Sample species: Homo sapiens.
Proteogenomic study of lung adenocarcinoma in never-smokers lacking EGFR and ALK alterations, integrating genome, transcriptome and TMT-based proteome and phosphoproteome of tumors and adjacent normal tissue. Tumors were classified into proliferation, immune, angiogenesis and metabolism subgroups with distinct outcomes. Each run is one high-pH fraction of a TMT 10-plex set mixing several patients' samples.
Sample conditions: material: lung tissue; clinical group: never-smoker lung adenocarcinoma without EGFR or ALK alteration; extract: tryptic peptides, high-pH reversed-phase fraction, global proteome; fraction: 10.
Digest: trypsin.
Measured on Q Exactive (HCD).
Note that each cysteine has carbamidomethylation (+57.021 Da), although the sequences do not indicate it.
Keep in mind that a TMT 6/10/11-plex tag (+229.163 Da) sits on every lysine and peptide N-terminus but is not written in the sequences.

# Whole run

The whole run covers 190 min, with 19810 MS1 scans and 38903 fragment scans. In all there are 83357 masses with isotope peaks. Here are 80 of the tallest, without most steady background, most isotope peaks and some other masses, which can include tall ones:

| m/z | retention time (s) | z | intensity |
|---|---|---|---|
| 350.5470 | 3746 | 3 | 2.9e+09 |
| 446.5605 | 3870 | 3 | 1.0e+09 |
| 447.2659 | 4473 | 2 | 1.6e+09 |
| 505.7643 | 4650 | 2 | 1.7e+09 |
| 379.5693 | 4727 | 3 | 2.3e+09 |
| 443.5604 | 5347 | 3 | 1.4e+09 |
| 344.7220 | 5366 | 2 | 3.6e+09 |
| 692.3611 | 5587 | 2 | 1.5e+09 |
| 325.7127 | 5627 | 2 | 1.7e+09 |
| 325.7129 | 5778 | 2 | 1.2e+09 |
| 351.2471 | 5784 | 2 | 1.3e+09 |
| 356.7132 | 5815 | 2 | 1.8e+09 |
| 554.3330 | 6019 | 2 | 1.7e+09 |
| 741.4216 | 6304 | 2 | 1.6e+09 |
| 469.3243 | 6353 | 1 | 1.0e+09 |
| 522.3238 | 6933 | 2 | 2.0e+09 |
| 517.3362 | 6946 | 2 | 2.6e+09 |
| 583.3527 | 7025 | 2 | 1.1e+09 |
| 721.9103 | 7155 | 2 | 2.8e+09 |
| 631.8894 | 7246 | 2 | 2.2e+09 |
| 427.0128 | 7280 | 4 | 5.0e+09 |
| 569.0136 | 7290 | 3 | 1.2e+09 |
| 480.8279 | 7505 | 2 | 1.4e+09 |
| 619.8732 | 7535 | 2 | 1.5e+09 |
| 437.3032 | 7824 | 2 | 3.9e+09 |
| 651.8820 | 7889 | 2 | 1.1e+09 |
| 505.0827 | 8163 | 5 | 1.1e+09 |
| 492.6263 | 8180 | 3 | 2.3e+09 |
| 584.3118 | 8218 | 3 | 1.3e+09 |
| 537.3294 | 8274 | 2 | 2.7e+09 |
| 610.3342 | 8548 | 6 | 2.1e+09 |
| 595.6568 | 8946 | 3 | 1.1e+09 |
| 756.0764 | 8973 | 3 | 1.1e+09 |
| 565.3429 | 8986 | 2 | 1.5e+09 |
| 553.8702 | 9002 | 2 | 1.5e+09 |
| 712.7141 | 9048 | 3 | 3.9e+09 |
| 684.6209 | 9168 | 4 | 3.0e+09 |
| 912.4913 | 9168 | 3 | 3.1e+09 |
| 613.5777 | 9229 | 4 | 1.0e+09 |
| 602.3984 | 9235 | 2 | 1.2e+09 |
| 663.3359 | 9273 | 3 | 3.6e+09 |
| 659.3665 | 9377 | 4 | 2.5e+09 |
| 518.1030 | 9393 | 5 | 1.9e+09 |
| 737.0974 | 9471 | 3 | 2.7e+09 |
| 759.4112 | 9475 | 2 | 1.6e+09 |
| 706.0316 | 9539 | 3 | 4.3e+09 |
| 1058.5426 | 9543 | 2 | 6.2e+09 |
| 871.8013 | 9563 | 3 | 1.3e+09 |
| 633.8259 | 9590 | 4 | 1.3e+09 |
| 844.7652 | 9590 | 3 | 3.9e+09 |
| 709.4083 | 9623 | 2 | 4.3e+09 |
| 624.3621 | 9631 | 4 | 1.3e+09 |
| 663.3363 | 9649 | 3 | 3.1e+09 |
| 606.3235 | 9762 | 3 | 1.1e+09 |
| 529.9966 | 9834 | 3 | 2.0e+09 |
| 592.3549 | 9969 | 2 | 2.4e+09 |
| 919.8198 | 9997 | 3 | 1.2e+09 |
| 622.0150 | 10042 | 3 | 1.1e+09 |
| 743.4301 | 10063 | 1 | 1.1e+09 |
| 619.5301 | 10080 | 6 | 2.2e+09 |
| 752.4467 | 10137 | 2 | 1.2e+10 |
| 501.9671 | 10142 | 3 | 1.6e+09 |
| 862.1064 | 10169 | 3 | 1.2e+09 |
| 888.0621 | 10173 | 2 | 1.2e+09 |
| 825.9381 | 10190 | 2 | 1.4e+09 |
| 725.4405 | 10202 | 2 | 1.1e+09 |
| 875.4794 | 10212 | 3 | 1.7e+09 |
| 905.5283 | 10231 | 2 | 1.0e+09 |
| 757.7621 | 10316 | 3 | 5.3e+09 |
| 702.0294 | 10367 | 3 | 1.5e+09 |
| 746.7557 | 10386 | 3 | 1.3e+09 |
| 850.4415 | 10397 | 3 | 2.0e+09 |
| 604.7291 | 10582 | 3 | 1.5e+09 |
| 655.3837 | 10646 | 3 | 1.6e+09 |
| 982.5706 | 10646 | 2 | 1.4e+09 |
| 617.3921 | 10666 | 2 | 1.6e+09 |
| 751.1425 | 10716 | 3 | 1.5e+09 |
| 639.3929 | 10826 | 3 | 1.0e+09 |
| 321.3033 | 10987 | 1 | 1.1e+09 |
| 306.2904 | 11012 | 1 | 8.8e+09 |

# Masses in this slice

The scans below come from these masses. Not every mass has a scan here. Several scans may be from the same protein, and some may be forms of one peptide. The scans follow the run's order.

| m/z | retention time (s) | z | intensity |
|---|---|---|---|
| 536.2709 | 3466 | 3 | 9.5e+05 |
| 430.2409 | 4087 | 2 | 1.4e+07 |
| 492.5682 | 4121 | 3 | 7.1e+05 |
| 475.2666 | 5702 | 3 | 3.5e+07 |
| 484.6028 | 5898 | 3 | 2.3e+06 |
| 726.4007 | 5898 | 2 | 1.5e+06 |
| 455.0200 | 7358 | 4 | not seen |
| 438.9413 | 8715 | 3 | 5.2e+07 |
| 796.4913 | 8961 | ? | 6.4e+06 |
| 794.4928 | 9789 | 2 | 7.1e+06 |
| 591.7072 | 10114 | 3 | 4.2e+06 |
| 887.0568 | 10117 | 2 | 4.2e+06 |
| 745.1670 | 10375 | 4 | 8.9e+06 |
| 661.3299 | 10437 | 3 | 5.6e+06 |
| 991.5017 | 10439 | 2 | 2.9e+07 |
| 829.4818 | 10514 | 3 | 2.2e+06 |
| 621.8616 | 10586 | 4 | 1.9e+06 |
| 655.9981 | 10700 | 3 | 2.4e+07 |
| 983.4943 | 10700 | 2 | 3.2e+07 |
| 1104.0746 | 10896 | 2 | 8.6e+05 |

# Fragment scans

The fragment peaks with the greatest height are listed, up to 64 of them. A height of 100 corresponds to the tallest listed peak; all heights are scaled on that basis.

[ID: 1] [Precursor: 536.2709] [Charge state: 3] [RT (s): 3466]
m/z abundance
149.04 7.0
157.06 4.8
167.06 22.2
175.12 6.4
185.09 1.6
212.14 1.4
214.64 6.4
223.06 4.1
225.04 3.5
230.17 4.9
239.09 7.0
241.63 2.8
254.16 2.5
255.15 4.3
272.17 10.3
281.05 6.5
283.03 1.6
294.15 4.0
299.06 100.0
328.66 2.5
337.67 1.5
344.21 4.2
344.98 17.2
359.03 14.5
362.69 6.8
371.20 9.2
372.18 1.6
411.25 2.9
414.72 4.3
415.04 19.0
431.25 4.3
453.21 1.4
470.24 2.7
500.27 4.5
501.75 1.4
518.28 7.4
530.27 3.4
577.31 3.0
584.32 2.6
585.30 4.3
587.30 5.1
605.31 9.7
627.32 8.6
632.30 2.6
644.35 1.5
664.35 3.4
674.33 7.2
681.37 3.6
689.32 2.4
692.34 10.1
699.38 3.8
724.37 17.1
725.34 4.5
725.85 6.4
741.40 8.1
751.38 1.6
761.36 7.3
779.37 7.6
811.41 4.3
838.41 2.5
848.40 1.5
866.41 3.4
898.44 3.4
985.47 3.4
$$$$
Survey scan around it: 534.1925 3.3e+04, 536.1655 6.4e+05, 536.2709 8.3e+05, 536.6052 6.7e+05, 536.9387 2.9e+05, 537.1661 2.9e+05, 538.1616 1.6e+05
Sequence: NSSSSSSPSERPR (0.99)
Source protein: Echinoderm microtubule-associated protein-like 3 (EML3, Q32P44)
Assignments:
y1 175.12
y3(2+) 214.64
cleaved tag 230.17
y2-H2O 254.16
y2-NH3 255.15
y2 272.17
b1 344.21
y6-NH3(2+) 362.69
y6(2+) 371.20
y3-NH3 411.25
y7(2+) 414.72
b2 431.25
int. PSER 470.24
b3-H2O 500.27
y9(2+) 501.75
b3 518.28
prec-H2O(3+) 530.27
a4 577.31
b4-H2O 587.30
b4 605.31
y5-NH3 627.32
y12(2+) 632.30
y5 644.35
a5 664.35
b5-H2O 674.33
b5 692.34
y6-NH3 724.37
y6 741.40
a6 751.38
b6-H2O 761.36
b6 779.37
y7-NH3 811.41
a7 838.41
b7-H2O 848.40
b7 866.41
y8-NH3 898.44
y9-NH3 985.47

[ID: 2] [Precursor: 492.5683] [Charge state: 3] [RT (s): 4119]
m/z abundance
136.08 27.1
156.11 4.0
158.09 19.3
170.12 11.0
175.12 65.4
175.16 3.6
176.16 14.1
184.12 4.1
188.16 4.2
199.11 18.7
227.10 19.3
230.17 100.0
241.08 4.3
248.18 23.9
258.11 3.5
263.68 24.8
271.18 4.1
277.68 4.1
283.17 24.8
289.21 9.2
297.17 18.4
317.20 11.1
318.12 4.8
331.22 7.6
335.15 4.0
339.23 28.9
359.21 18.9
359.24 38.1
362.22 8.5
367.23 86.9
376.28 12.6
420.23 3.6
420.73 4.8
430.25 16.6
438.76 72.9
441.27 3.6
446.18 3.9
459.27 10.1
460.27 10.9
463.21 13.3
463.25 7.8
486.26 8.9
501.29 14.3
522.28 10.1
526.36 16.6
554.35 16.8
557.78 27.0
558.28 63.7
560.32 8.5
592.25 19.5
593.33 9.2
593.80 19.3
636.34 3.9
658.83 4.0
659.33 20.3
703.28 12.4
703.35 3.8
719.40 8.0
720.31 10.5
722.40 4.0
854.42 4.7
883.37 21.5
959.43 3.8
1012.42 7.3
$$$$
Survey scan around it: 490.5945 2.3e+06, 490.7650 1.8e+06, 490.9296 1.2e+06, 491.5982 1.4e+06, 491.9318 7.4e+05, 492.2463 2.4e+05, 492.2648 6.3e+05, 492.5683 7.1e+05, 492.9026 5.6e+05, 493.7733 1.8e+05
Sequence: HPEYQEQCR (0.99)
Source protein: Cytochrome P450 4F11 (CYP4F11, Q9HBI6)
Assignments:
immonium Y 136.08
y1-NH3 158.09
y1 175.12
b1(2+) 184.12
cleaved tag 230.17
b3(2+) 297.17
y2-NH3 318.12
y2 335.15
a1 339.23
b1 367.23
y3-NH3 446.18
y3 463.21
y4 592.25
b3 593.33
y5-NH3 703.28
y5 720.31
y6 883.37
y7 1012.42

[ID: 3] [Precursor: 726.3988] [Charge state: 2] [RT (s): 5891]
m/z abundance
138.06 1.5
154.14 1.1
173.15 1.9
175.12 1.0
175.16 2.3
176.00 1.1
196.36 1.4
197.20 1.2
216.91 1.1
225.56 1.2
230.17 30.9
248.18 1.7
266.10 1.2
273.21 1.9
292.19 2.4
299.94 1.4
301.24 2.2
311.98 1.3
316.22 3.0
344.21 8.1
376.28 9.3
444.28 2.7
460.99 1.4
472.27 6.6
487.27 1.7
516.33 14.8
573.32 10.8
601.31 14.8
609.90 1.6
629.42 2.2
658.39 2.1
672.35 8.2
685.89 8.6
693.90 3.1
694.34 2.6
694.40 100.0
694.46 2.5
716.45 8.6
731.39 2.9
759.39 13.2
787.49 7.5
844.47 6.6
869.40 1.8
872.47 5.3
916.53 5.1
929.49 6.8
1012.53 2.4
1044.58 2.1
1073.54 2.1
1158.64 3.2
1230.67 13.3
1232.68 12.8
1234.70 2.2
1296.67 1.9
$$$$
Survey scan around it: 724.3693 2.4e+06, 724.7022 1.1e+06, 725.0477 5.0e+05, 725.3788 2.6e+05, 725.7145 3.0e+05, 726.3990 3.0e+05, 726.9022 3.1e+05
Sequence: NQEASLGM(ox)K (0.99)
Source protein: SPATS2-like protein (SPATS2L, Q9NUQ6)
Assignments:
cleaved tag 230.17
a1 316.22
b1 344.21
y1 376.28
a2 444.28
b2 472.27
y3-CH4SO 516.33
a3 573.32
b3 601.31
y4-CH4SO 629.42
b4 672.35
prec-CH4SO(2+) 694.40
y5-CH4SO 716.45
a5 731.39
b5 759.39
y6-CH4SO 787.49
a6 844.47
b6 872.47
y7-CH4SO 916.53
b7 929.49
b8-CH4SO 1012.53
y8-CH4SO 1044.58

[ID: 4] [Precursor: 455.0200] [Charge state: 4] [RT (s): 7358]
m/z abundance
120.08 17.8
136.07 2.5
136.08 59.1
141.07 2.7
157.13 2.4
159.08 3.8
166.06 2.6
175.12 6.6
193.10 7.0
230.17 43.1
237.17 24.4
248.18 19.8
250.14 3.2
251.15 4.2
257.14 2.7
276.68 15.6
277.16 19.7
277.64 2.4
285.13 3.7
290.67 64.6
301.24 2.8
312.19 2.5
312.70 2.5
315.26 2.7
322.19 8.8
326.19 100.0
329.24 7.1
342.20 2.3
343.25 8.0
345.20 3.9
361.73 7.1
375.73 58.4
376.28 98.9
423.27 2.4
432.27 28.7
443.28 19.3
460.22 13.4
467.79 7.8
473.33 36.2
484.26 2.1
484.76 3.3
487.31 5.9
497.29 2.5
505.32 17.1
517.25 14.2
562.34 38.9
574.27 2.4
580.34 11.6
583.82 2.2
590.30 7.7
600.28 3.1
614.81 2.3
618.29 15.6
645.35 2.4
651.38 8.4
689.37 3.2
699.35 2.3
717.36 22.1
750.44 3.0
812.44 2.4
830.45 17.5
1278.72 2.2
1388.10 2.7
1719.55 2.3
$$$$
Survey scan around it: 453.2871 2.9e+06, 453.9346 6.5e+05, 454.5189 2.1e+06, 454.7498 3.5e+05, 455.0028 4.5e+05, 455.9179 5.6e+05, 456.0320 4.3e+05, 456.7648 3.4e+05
Sequence: VNHAVLAVGYGEK selected as M+2 (0.99)
Source protein: Pro-cathepsin H (CTSH, P09668)
Assignments:
immonium Y 136.08
cleaved tag 230.17
b3(2+) 290.67
a1 301.24
b4(2+) 326.19
b1 329.24
b5(2+) 375.73
y1 376.28
b6-H2O(2+) 423.27
b6(2+) 432.27
b2 443.28
b7(2+) 467.79
y2-H2O 487.31
y2 505.32
y3 562.34
b3 580.34
b4 651.38
b5 750.44

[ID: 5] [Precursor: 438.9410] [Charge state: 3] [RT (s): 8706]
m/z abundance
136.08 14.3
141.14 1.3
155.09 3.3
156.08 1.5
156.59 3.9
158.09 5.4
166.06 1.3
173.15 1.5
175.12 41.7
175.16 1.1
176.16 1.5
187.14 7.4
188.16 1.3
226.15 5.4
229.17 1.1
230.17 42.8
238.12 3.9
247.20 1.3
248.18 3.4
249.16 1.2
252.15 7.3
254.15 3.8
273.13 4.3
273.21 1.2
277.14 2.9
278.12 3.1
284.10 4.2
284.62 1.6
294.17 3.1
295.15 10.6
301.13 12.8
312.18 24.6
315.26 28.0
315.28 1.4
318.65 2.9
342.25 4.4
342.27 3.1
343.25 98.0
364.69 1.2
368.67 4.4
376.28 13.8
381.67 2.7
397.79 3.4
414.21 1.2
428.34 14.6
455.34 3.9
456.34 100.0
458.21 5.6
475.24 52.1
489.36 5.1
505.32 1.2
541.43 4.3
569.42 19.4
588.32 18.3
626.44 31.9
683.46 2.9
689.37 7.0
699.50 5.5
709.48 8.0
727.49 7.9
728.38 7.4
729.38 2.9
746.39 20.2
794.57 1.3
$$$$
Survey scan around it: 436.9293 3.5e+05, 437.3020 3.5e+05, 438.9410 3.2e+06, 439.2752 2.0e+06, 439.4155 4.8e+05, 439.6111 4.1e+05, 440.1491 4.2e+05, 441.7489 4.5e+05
Sequence: LLIGTLYHR (0.99)
Source protein: Serum paraoxonase/arylesterase 2 (PON2, Q15165)
Assignments:
immonium Y 136.08
y2(2+) 156.59
y1-NH3 158.09
y1 175.12
cleaved tag 230.17
y3(2+) 238.12
int. YH-CO 273.13
y2-H2O 294.17
y2-NH3 295.15
int. YH 301.13
y2 312.18
a1 315.26
b1 343.25
y6-H2O(2+) 364.69
int. LYH 414.21
a2 428.34
b2 456.34
y3-NH3 458.21
y3 475.24
a3 541.43
b3 569.42
y4 588.32
b4 626.44
y5 689.37
a5 699.50
b5-H2O 709.48
b5 727.49
y6-H2O 728.38
y6 746.39

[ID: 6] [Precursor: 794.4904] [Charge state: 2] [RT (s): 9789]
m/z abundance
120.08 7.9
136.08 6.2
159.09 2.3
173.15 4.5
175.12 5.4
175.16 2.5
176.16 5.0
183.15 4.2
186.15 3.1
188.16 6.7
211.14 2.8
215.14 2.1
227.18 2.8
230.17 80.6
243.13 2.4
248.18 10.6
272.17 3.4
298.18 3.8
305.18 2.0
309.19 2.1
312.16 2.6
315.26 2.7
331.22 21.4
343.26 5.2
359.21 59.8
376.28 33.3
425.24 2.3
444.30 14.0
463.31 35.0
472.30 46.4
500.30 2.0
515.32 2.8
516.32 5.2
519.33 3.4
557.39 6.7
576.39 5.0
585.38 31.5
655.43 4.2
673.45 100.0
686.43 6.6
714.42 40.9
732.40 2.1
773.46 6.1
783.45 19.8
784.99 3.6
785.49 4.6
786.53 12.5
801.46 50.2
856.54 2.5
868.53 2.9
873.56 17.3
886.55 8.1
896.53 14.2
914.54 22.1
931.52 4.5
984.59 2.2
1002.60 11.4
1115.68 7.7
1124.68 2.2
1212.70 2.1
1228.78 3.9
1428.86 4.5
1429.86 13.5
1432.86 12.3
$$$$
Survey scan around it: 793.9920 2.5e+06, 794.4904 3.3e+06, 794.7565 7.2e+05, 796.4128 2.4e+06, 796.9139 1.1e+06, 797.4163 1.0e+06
Sequence: ELLESLPLSK selected as M+1 (0.90)
Assignments:
int. LP-CO 183.15
int. LP 211.14
int. LE-CO 215.14
int. LL 227.18
cleaved tag 230.17
int. LE 243.13
int. SLP 298.18
a1 331.22
b1 359.21
y1 376.28
a2 444.30
y2 463.31
b2 472.30
a3 557.39
y3 576.39
b3 585.38
y4-H2O 655.43
y4 673.45
a4 686.43
b4 714.42
a5 773.46
b5-H2O 783.45
prec-H2O(2+) 784.99
prec-H2O(2+) iso1 785.49
y5 786.53
b5 801.46
y6-NH3 856.54
y6 873.56
a6 886.55
b6-H2O 896.53
b6 914.54
y7-H2O 984.59
y7 1002.60
y8 1115.68
b8 1124.68
y9 1228.78

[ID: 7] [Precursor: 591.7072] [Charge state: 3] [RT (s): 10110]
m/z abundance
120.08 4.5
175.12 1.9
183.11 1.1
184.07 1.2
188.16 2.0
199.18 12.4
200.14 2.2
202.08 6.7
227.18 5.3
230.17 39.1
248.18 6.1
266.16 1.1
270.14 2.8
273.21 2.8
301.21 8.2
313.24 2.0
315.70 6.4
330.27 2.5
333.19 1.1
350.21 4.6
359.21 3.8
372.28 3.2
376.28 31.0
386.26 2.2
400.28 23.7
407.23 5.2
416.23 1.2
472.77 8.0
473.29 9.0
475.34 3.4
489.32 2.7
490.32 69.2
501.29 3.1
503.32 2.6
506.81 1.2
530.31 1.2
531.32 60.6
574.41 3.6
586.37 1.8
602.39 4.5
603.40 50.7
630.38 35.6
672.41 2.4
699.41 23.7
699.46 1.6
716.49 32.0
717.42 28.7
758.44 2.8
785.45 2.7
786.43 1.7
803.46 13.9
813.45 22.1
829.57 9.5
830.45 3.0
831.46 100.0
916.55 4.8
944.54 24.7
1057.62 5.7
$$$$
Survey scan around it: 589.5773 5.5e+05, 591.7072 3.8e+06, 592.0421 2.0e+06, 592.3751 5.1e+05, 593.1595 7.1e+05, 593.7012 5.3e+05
Sequence: AVMVSNILLINK (0.99)
Source protein: Guanine deaminase (GDA, Q9Y2T3)
Assignments:
int. SN-H2O 184.07
int. IL-CO 199.18
int. SN 202.08
int. IL 227.18
cleaved tag 230.17
a1 273.21
b1 301.21
a2 372.28
y1 376.28
b2 400.28
y2-NH3 473.29
y2 490.32
a3 503.32
b3 531.32
y3-NH3 586.37
a4 602.39
y3 603.40
b4 630.38
b5-H2O 699.41
y4-NH3 699.46
y4 716.49
b5 717.42
a6 803.46
b6-H2O 813.45
y5 829.57
b6 831.46
a7 916.55
b7 944.54
b8 1057.62

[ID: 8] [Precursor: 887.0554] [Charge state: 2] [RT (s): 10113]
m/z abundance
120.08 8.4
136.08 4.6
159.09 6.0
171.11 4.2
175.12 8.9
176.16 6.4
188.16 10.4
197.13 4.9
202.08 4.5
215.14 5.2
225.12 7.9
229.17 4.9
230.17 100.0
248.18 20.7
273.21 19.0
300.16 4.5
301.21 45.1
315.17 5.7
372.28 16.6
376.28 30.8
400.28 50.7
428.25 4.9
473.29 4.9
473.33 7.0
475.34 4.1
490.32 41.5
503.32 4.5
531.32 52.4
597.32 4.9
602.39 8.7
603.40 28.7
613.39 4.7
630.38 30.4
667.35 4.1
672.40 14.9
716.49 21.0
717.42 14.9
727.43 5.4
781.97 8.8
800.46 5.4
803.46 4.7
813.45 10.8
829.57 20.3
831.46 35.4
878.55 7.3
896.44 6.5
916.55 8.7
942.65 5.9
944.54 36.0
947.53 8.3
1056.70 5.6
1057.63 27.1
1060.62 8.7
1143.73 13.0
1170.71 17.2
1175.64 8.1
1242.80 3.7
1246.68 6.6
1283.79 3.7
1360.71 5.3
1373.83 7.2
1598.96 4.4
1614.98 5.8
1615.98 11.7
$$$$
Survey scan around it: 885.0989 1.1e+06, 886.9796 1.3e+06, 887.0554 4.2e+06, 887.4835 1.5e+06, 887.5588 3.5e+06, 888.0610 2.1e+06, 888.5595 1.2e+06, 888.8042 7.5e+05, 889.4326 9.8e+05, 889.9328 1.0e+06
The same neutral mass as scan 7, in a different charge state and at about the same time. The peaks in common include scan 7's b6, b7, b8, y1, y2, y3, y4 and y5.
Sequence: AVMVSNILLINK (0.99)
Source protein: Guanine deaminase (GDA, Q9Y2T3)
Assignments:
int. SN 202.08
cleaved tag 230.17
a1 273.21
b1 301.21
int. SNI 315.17
a2 372.28
y1 376.28
b2 400.28
int. SNIL 428.25
y2-NH3 473.29
y2 490.32
a3 503.32
b3 531.32
a4 602.39
y3 603.40
y9-NH3(2+) 613.39
b4 630.38
y4 716.49
b5 717.42
a6 803.46
b6-H2O 813.45
y5 829.57
b6 831.46
prec-NH3(2+) 878.55
a7 916.55
y6 942.65
b7 944.54
y7 1056.70
b8 1057.63
y8 1143.73
b9 1170.71
y9 1242.80
b10 1283.79
y10 1373.83

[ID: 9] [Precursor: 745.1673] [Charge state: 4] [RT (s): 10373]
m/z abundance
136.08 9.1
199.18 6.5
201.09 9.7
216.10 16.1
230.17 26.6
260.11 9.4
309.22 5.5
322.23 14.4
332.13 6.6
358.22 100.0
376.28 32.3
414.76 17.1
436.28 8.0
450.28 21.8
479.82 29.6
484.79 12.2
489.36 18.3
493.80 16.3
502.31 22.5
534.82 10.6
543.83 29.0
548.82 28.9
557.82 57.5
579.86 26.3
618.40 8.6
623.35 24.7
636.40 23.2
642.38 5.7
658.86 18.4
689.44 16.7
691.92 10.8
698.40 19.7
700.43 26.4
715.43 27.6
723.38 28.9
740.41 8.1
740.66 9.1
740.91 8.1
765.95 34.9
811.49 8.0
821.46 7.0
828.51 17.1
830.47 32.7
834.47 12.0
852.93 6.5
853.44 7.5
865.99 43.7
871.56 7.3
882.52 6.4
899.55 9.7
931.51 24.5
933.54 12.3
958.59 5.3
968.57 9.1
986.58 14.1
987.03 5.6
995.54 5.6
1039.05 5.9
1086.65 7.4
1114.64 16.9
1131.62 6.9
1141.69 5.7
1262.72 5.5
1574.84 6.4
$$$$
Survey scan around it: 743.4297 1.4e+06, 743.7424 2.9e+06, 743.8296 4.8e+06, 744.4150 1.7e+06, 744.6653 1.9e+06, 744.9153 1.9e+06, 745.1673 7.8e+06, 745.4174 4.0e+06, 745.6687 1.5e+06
Sequence: RLTDLASQMAEMQLAELRAEIK selected as M+2 (0.99)
Source protein: SPATS2-like protein (SPATS2L, Q9NUQ6)
Assignments:
int. AE 201.09
int. SQ 216.10
cleaved tag 230.17
int. QM 260.11
int. MAE 332.13
b4(2+) 358.22
y1 376.28
b5(2+) 414.76
b6(2+) 450.28
y6(2+) 479.82
b7-H2O(2+) 484.79
y2 489.36
b7(2+) 493.80
b8-H2O(2+) 548.82
b8(2+) 557.82
y8(2+) 579.86
y3 618.40
b9(2+) 623.35
y9(2+) 636.40
b10(2+) 658.86
y4 689.44
y10-NH3(2+) 691.92
b4-NH3 698.40
y10(2+) 700.43
b4 715.43
b11(2+) 723.38
prec-NH3(4+) 740.41
prec-NH3(4+) iso1 740.66
prec-NH3(4+) iso2 740.91
y11(2+) 765.95
b5-NH3 811.49
y12-H2O(2+) 821.46
b5 828.51
y12(2+) 830.47
b13(2+) 852.93
b13(2+) iso1 853.44
y13(2+) 865.99
a6 871.56
b6-NH3 882.52
b6 899.55
y14(2+) 931.51
a7 958.59
b7-H2O 968.57
b7 986.58
y15-NH3(2+) 987.03
y15(2+) 995.54
y16(2+) 1039.05
a8 1086.65
b8 1114.64
y8-NH3 1141.69

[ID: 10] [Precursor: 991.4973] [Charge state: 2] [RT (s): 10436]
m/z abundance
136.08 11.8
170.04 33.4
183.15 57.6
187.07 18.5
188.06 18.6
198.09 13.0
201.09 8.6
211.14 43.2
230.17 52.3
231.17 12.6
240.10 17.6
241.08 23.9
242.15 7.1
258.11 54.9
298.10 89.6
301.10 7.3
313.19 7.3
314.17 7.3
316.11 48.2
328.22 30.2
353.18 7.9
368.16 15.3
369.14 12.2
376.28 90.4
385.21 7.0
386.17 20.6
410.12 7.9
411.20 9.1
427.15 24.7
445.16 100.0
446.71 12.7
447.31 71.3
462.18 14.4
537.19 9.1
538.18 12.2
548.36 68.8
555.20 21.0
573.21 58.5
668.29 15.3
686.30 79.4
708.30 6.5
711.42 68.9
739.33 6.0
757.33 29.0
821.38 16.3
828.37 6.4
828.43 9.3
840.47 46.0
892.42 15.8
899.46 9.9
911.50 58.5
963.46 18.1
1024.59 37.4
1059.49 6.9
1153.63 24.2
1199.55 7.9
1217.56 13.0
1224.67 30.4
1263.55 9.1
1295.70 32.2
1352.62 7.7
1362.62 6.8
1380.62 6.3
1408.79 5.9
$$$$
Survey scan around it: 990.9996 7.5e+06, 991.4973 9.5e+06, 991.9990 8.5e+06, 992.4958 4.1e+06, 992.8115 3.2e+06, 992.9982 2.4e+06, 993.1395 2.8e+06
Sequence: NM(ox)CGLAACASYPIPLV (0.90)
Source protein: Pro-cathepsin H (CTSH, P09668)
Assignments:
immonium Y 136.08
cleaved tag 230.17
y2 231.17
y3 328.22
b4 708.30
b5 821.38
b6-CH4SO 828.43
b6 892.42
b7-CH4SO 899.46
b7 963.46
b8-CH4SO 1059.49
b10-CH4SO 1217.56
b10-H2O 1263.55
b11-CH4SO 1380.62

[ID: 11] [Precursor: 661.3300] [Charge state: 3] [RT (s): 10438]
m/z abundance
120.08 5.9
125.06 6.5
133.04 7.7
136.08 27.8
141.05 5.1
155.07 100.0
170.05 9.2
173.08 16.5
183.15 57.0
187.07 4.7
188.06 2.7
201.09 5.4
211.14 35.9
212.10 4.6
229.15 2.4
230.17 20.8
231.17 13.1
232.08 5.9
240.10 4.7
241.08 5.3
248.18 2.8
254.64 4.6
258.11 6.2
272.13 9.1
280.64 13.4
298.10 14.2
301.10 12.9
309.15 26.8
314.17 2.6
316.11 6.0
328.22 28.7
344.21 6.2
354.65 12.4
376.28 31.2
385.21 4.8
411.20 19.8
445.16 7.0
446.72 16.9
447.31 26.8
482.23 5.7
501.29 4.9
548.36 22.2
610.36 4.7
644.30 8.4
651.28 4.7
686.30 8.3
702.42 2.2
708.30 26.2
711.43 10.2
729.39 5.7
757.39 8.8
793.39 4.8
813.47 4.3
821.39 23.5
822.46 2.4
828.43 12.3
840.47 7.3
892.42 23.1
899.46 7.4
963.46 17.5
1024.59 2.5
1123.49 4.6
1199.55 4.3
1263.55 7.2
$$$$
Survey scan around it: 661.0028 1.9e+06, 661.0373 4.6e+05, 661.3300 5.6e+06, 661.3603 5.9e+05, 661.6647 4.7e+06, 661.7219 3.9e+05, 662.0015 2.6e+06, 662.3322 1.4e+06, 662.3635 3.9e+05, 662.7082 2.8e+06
Same neutral mass as scan 10, at another charge and at about the same time. Shared peaks include scan 10's b4, b5, b6, b7, y2 and y3.
Sequence: NM(ox)CGLAACASYPIPLV (0.99)
Source protein: Pro-cathepsin H (CTSH, P09668)
Assignments:
immonium C(cam) 133.04
immonium Y 136.08
cleaved tag 230.17
y2 231.17
y3 328.22
b1 344.21
b4-CH4SO 644.30
b3 651.28
b4 708.30
b5-CH4SO 757.39
a5 793.39
b5 821.39
b6-CH4SO 828.43
b6 892.42
b7-CH4SO 899.46
b7 963.46
b8 1123.49
b10-H2O 1263.55

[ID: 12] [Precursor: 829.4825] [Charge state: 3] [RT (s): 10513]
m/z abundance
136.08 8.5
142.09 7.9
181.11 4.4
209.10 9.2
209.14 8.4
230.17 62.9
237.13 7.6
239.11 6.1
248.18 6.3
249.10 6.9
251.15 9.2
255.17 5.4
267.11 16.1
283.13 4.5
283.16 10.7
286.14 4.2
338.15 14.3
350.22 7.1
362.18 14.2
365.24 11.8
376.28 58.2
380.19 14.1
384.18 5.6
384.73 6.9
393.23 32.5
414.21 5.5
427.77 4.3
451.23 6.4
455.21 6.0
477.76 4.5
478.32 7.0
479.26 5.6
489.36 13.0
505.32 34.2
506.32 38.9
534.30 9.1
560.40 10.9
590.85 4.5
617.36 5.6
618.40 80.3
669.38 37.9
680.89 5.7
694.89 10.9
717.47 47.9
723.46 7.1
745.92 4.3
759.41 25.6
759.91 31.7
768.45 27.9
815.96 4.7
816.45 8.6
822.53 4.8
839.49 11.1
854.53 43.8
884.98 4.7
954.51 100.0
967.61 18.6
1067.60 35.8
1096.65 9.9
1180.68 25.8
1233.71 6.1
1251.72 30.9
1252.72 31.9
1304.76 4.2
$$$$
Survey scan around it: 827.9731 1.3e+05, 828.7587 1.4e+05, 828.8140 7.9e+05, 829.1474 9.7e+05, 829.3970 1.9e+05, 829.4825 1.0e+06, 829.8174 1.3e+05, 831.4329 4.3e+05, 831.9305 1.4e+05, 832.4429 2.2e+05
Sequence: YIYVADILAHEIHVLEK selected as M+2 (0.99)
Source protein: Serum paraoxonase/arylesterase 2 (PON2, Q15165)
Assignments:
immonium Y 136.08
int. AH-CO 181.11
int. AH 209.10
int. HV-CO 209.14
cleaved tag 230.17
int. HV 237.13
int. HE-CO 239.11
int. HE-H2O 249.10
int. IH 251.15
int. HE 267.11
int. VAD 286.14
int. AHE 338.15
int. IHV 350.22
int. HEI-H2O 362.18
a1 365.24
y1 376.28
int. HEI 380.19
b1 393.23
y5(2+) 427.77
int. LAHE 451.23
a2 478.32
int. EIHV 479.26
y2 505.32
b2 506.32
y8(2+) 617.36
y3 618.40
b3 669.38
b10(2+) 694.89
y4 717.47
b11(2+) 759.41
b11(2+) iso1 759.91
b4 768.45
b12(2+) 815.96
b12(2+) iso1 816.45
b5 839.49
y5 854.53
b6 954.51
y6 967.61
b7 1067.60
y7 1096.65
b8 1180.68
y8 1233.71
b9 1251.72
b9 iso1 1252.72
y9 1304.76

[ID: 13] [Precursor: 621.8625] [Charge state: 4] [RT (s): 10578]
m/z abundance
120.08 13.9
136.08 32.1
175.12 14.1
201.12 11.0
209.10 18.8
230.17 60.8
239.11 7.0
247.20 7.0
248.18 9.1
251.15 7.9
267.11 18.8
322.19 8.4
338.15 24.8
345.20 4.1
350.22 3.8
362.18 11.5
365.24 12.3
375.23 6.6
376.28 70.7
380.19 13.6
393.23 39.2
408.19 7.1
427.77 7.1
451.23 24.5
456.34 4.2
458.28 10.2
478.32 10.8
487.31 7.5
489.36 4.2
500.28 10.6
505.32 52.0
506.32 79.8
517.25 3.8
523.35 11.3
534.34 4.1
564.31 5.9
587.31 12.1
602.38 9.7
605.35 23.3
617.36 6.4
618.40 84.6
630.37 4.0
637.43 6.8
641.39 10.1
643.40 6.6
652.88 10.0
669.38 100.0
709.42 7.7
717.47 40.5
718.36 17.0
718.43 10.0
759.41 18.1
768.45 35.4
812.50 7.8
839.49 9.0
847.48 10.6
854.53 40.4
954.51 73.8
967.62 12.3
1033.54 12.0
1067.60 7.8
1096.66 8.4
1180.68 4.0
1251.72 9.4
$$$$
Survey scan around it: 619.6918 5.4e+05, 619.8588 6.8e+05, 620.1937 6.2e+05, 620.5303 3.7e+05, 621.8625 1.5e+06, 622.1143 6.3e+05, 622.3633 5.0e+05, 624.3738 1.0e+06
Sequence: YIYVADILAHEIHVLEK (0.99)
Source protein: Serum paraoxonase/arylesterase 2 (PON2, Q15165)
Assignments:
immonium Y 136.08
int. AH 209.10
cleaved tag 230.17
int. HE-CO 239.11
int. IH 251.15
int. HE 267.11
int. LAH 322.19
int. AHE 338.15
int. IHV 350.22
int. HEI-H2O 362.18
a1 365.24
y1 376.28
int. HEI 380.19
b1 393.23
y5(2+) 427.77
int. LAHE 451.23
a2 478.32
y2-H2O 487.31
y2 505.32
b2 506.32
int. HEIH 517.25
y8(2+) 617.36
y3 618.40
a3 641.39
y9(2+) 652.88
b3 669.38
y10(2+) 709.42
y4 717.47
b11(2+) 759.41
b4 768.45
b5 839.49
y5 854.53
b6 954.51
y6 967.62
b7 1067.60
y7 1096.66
b8 1180.68
b9 1251.72

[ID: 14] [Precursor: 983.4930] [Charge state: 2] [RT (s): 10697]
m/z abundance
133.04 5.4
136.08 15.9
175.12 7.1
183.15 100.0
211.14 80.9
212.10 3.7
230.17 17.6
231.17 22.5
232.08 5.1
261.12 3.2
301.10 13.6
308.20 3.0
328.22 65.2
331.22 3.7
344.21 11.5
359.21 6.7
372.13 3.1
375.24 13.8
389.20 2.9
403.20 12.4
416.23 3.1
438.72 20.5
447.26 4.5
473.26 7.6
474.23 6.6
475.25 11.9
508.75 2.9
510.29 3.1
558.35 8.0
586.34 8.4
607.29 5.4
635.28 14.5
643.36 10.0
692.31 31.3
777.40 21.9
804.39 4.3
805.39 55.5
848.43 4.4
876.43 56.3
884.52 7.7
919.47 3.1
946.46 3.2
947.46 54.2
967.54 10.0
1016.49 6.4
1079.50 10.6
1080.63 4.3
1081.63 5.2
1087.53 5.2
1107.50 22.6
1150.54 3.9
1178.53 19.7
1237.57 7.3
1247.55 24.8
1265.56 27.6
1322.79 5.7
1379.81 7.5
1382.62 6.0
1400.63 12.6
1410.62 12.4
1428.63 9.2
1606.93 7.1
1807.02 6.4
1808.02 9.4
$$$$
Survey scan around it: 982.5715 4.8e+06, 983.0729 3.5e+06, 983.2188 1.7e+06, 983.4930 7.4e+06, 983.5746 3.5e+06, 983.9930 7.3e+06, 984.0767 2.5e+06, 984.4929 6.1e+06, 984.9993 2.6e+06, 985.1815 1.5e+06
Compared with scan 11, the neutral mass is about 16.00 Da lighter. The peaks in common include scan 11's b1, y2 and y3. Shifted by that mass: scan 11's b3 to 635.28, b4 to 692.31, b5 to 805.39, b6 to 876.43, b7 to 947.46.
Sequence: NMCGLAACASYPIPLV (0.99)
Source protein: Pro-cathepsin H (CTSH, P09668)
Assignments:
immonium C(cam) 133.04
immonium Y 136.08
int. PI-CO 183.15
int. PI 211.14
cleaved tag 230.17
y2 231.17
int. AC 232.08
int. YP 261.12
int. PIP 308.20
y3 328.22
b1 344.21
a2 447.26
b2 475.25
a3 607.29
b3 635.28
b4 692.31
a5 777.40
b5 805.39
a6 848.43
b6 876.43
a7 919.47
b7 947.46
a8 1079.50
b8 1107.50
a9 1150.54
b9 1178.53
a10 1237.57
b10-H2O 1247.55
b10 1265.56
a11 1400.63
b11-H2O 1410.62
b11 1428.63
Looks chimeric with: EGGLGPLNIPLLADVTR [z=2] - y1 175.12, y3 375.24, b2 416.23, b3 473.26, b4 586.34, b5 643.36, y8 884.52, b8 967.54, b9 1080.63

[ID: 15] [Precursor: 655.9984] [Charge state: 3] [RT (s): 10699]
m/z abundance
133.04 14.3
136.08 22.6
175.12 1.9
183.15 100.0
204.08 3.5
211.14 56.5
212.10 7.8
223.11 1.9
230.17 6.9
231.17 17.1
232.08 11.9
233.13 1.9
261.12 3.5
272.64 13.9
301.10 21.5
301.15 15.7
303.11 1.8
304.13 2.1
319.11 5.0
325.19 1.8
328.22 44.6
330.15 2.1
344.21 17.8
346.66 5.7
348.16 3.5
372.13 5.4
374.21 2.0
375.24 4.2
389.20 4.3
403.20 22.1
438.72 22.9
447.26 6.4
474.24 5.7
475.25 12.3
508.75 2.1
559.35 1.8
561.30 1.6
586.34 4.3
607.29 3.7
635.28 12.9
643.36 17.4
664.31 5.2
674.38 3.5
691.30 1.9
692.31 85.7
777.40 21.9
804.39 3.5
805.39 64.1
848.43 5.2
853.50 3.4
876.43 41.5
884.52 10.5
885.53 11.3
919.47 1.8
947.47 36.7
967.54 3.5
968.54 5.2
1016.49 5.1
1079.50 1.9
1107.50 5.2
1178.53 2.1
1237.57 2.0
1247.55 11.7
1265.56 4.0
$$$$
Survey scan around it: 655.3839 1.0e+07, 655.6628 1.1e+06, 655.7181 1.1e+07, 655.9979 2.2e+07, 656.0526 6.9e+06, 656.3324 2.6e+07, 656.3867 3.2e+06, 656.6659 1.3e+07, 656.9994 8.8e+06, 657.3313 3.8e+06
The same neutral mass as scan 14, at another charge and at about the same time. Shared peaks include scan 14's b5, b6, b7, b8, b9, b10, y2 and y3.
Sequence: NMCGLAACASYPIPLV (0.99)
Source protein: Pro-cathepsin H (CTSH, P09668)
Assignments:
immonium C(cam) 133.04
immonium Y 136.08
int. PI-CO 183.15
int. AC-CO 204.08
int. PI 211.14
cleaved tag 230.17
y2 231.17
int. AC 232.08
int. YP-CO 233.13
int. YP 261.12
int. CAS-H2O 301.10
int. AAC 303.11
int. CAS 319.11
y3 328.22
int. SYP-H2O 330.15
b1 344.21
int. SYP 348.16
int. YPI 374.21
a2 447.26
b2 475.25
a3 607.29
b3 635.28
a4 664.31
b4 692.31
a5 777.40
b5 805.39
a6 848.43
b6 876.43
a7 919.47
b7 947.47
a8 1079.50
b8 1107.50
b9 1178.53
a10 1237.57
b10-H2O 1247.55
b10 1265.56
Looks chimeric with: EGGLGPLNIPLLADVTR [z=3] - y1 175.12, y3 375.24, y5 561.30, b4 586.34, b5 643.36, y6 674.38, b7 853.50, y8 884.52, b8 967.54

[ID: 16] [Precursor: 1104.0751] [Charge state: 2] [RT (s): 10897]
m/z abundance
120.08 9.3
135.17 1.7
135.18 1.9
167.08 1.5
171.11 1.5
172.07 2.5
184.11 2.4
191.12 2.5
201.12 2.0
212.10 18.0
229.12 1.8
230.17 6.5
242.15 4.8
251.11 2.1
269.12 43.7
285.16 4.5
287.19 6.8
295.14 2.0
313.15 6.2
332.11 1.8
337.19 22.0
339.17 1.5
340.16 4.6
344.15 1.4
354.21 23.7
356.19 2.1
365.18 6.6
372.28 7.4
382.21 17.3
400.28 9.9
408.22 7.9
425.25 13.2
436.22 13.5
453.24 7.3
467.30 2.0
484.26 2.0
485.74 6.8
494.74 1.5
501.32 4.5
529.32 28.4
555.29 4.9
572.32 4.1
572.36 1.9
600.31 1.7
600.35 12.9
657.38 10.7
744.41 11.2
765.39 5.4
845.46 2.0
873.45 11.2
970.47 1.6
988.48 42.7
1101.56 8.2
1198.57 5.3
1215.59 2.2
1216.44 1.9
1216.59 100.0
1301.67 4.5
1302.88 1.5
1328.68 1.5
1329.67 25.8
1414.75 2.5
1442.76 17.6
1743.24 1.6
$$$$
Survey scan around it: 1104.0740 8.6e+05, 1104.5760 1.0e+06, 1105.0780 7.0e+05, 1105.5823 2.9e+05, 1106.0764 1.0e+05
Sequence: GIEAGSEDIDILPNGLAFF (0.99)
Source protein: Serum paraoxonase/arylesterase 2 (PON2, Q15165)
Assignments:
immonium F 120.08
int. GL 171.11
int. NG 172.07
int. PN-CO 184.11
int. DI-CO 201.12
int. PN 212.10
int. DI 229.12
cleaved tag 230.17
int. GLA 242.15
int. PNG 269.12
int. NGL 285.16
b1 287.19
y2 313.15
int. SED 332.11
int. DID 344.15
int. NGLA 356.19
a2 372.28
int. LPNG 382.21
b2 400.28
int. PNGLA 453.24
a3 501.32
b3 529.32
a4 572.36
b4 600.35
b5 657.38
b6 744.41
y7 765.39
a7 845.46
b7 873.45
b8-H2O 970.47
b8 988.48
b9 1101.56
b10-H2O 1198.57
b10 1216.59
a11 1301.67
b11 1329.67
a12 1414.75
b12 1442.76

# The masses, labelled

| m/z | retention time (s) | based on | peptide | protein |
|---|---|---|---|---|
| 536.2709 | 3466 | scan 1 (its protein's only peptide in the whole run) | NSSSSSSPSERPR | EML3 (rests on one peptide) |
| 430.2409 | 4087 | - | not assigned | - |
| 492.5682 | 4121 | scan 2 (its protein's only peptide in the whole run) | HPEYQEQCR | CYP4F11 (rests on one peptide) |
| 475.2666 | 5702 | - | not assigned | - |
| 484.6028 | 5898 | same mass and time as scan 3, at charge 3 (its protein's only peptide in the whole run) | NQEASLGM(ox)K | SPATS2L (rests on one peptide) |
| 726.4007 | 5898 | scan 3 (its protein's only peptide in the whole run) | NQEASLGM(ox)K | SPATS2L (rests on one peptide) |
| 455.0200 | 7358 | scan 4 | VNHAVLAVGYGEK selected as M+2 | CTSH |
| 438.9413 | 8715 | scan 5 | LLIGTLYHR | PON2 |
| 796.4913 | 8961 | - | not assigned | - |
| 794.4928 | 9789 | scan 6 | ELLESLPLSK selected as M+1 | - |
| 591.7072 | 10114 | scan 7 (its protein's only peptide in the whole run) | AVMVSNILLINK | GDA (rests on one peptide) |
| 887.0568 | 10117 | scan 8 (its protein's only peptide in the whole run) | AVMVSNILLINK | GDA (rests on one peptide) |
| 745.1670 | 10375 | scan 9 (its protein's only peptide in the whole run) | RLTDLASQMAEMQLAELRAEIK selected as M+2 | SPATS2L (rests on one peptide) |
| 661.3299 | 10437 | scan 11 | NM(ox)CGLAACASYPIPLV | CTSH |
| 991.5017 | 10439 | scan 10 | NM(ox)CGLAACASYPIPLV | CTSH |
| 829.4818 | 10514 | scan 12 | YIYVADILAHEIHVLEK selected as M+2 | PON2 |
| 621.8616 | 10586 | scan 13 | YIYVADILAHEIHVLEK | PON2 |
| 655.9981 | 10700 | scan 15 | NMCGLAACASYPIPLV | CTSH |
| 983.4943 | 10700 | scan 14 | NMCGLAACASYPIPLV | CTSH |
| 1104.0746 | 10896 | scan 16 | GIEAGSEDIDILPNGLAFF | PON2 |

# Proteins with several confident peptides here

- Scans 3 and 9: 2 peptides of SPATS2-like protein (SPATS2L, Q9NUQ6). These scans cover residues 298-319 and 489-497 of its 558 residues.
- Scans 4, 10, 11, 14 and 15: 2 peptides of Pro-cathepsin H (CTSH, P09668). These scans cover residues 279-291 and 320-335 of its 335 residues.
- Scans 5, 12, 13 and 16: 3 peptides of Serum paraoxonase/arylesterase 2 (PON2, Q15165). These scans cover residues 47-65, 233-249 and 340-348 of its 354 residues.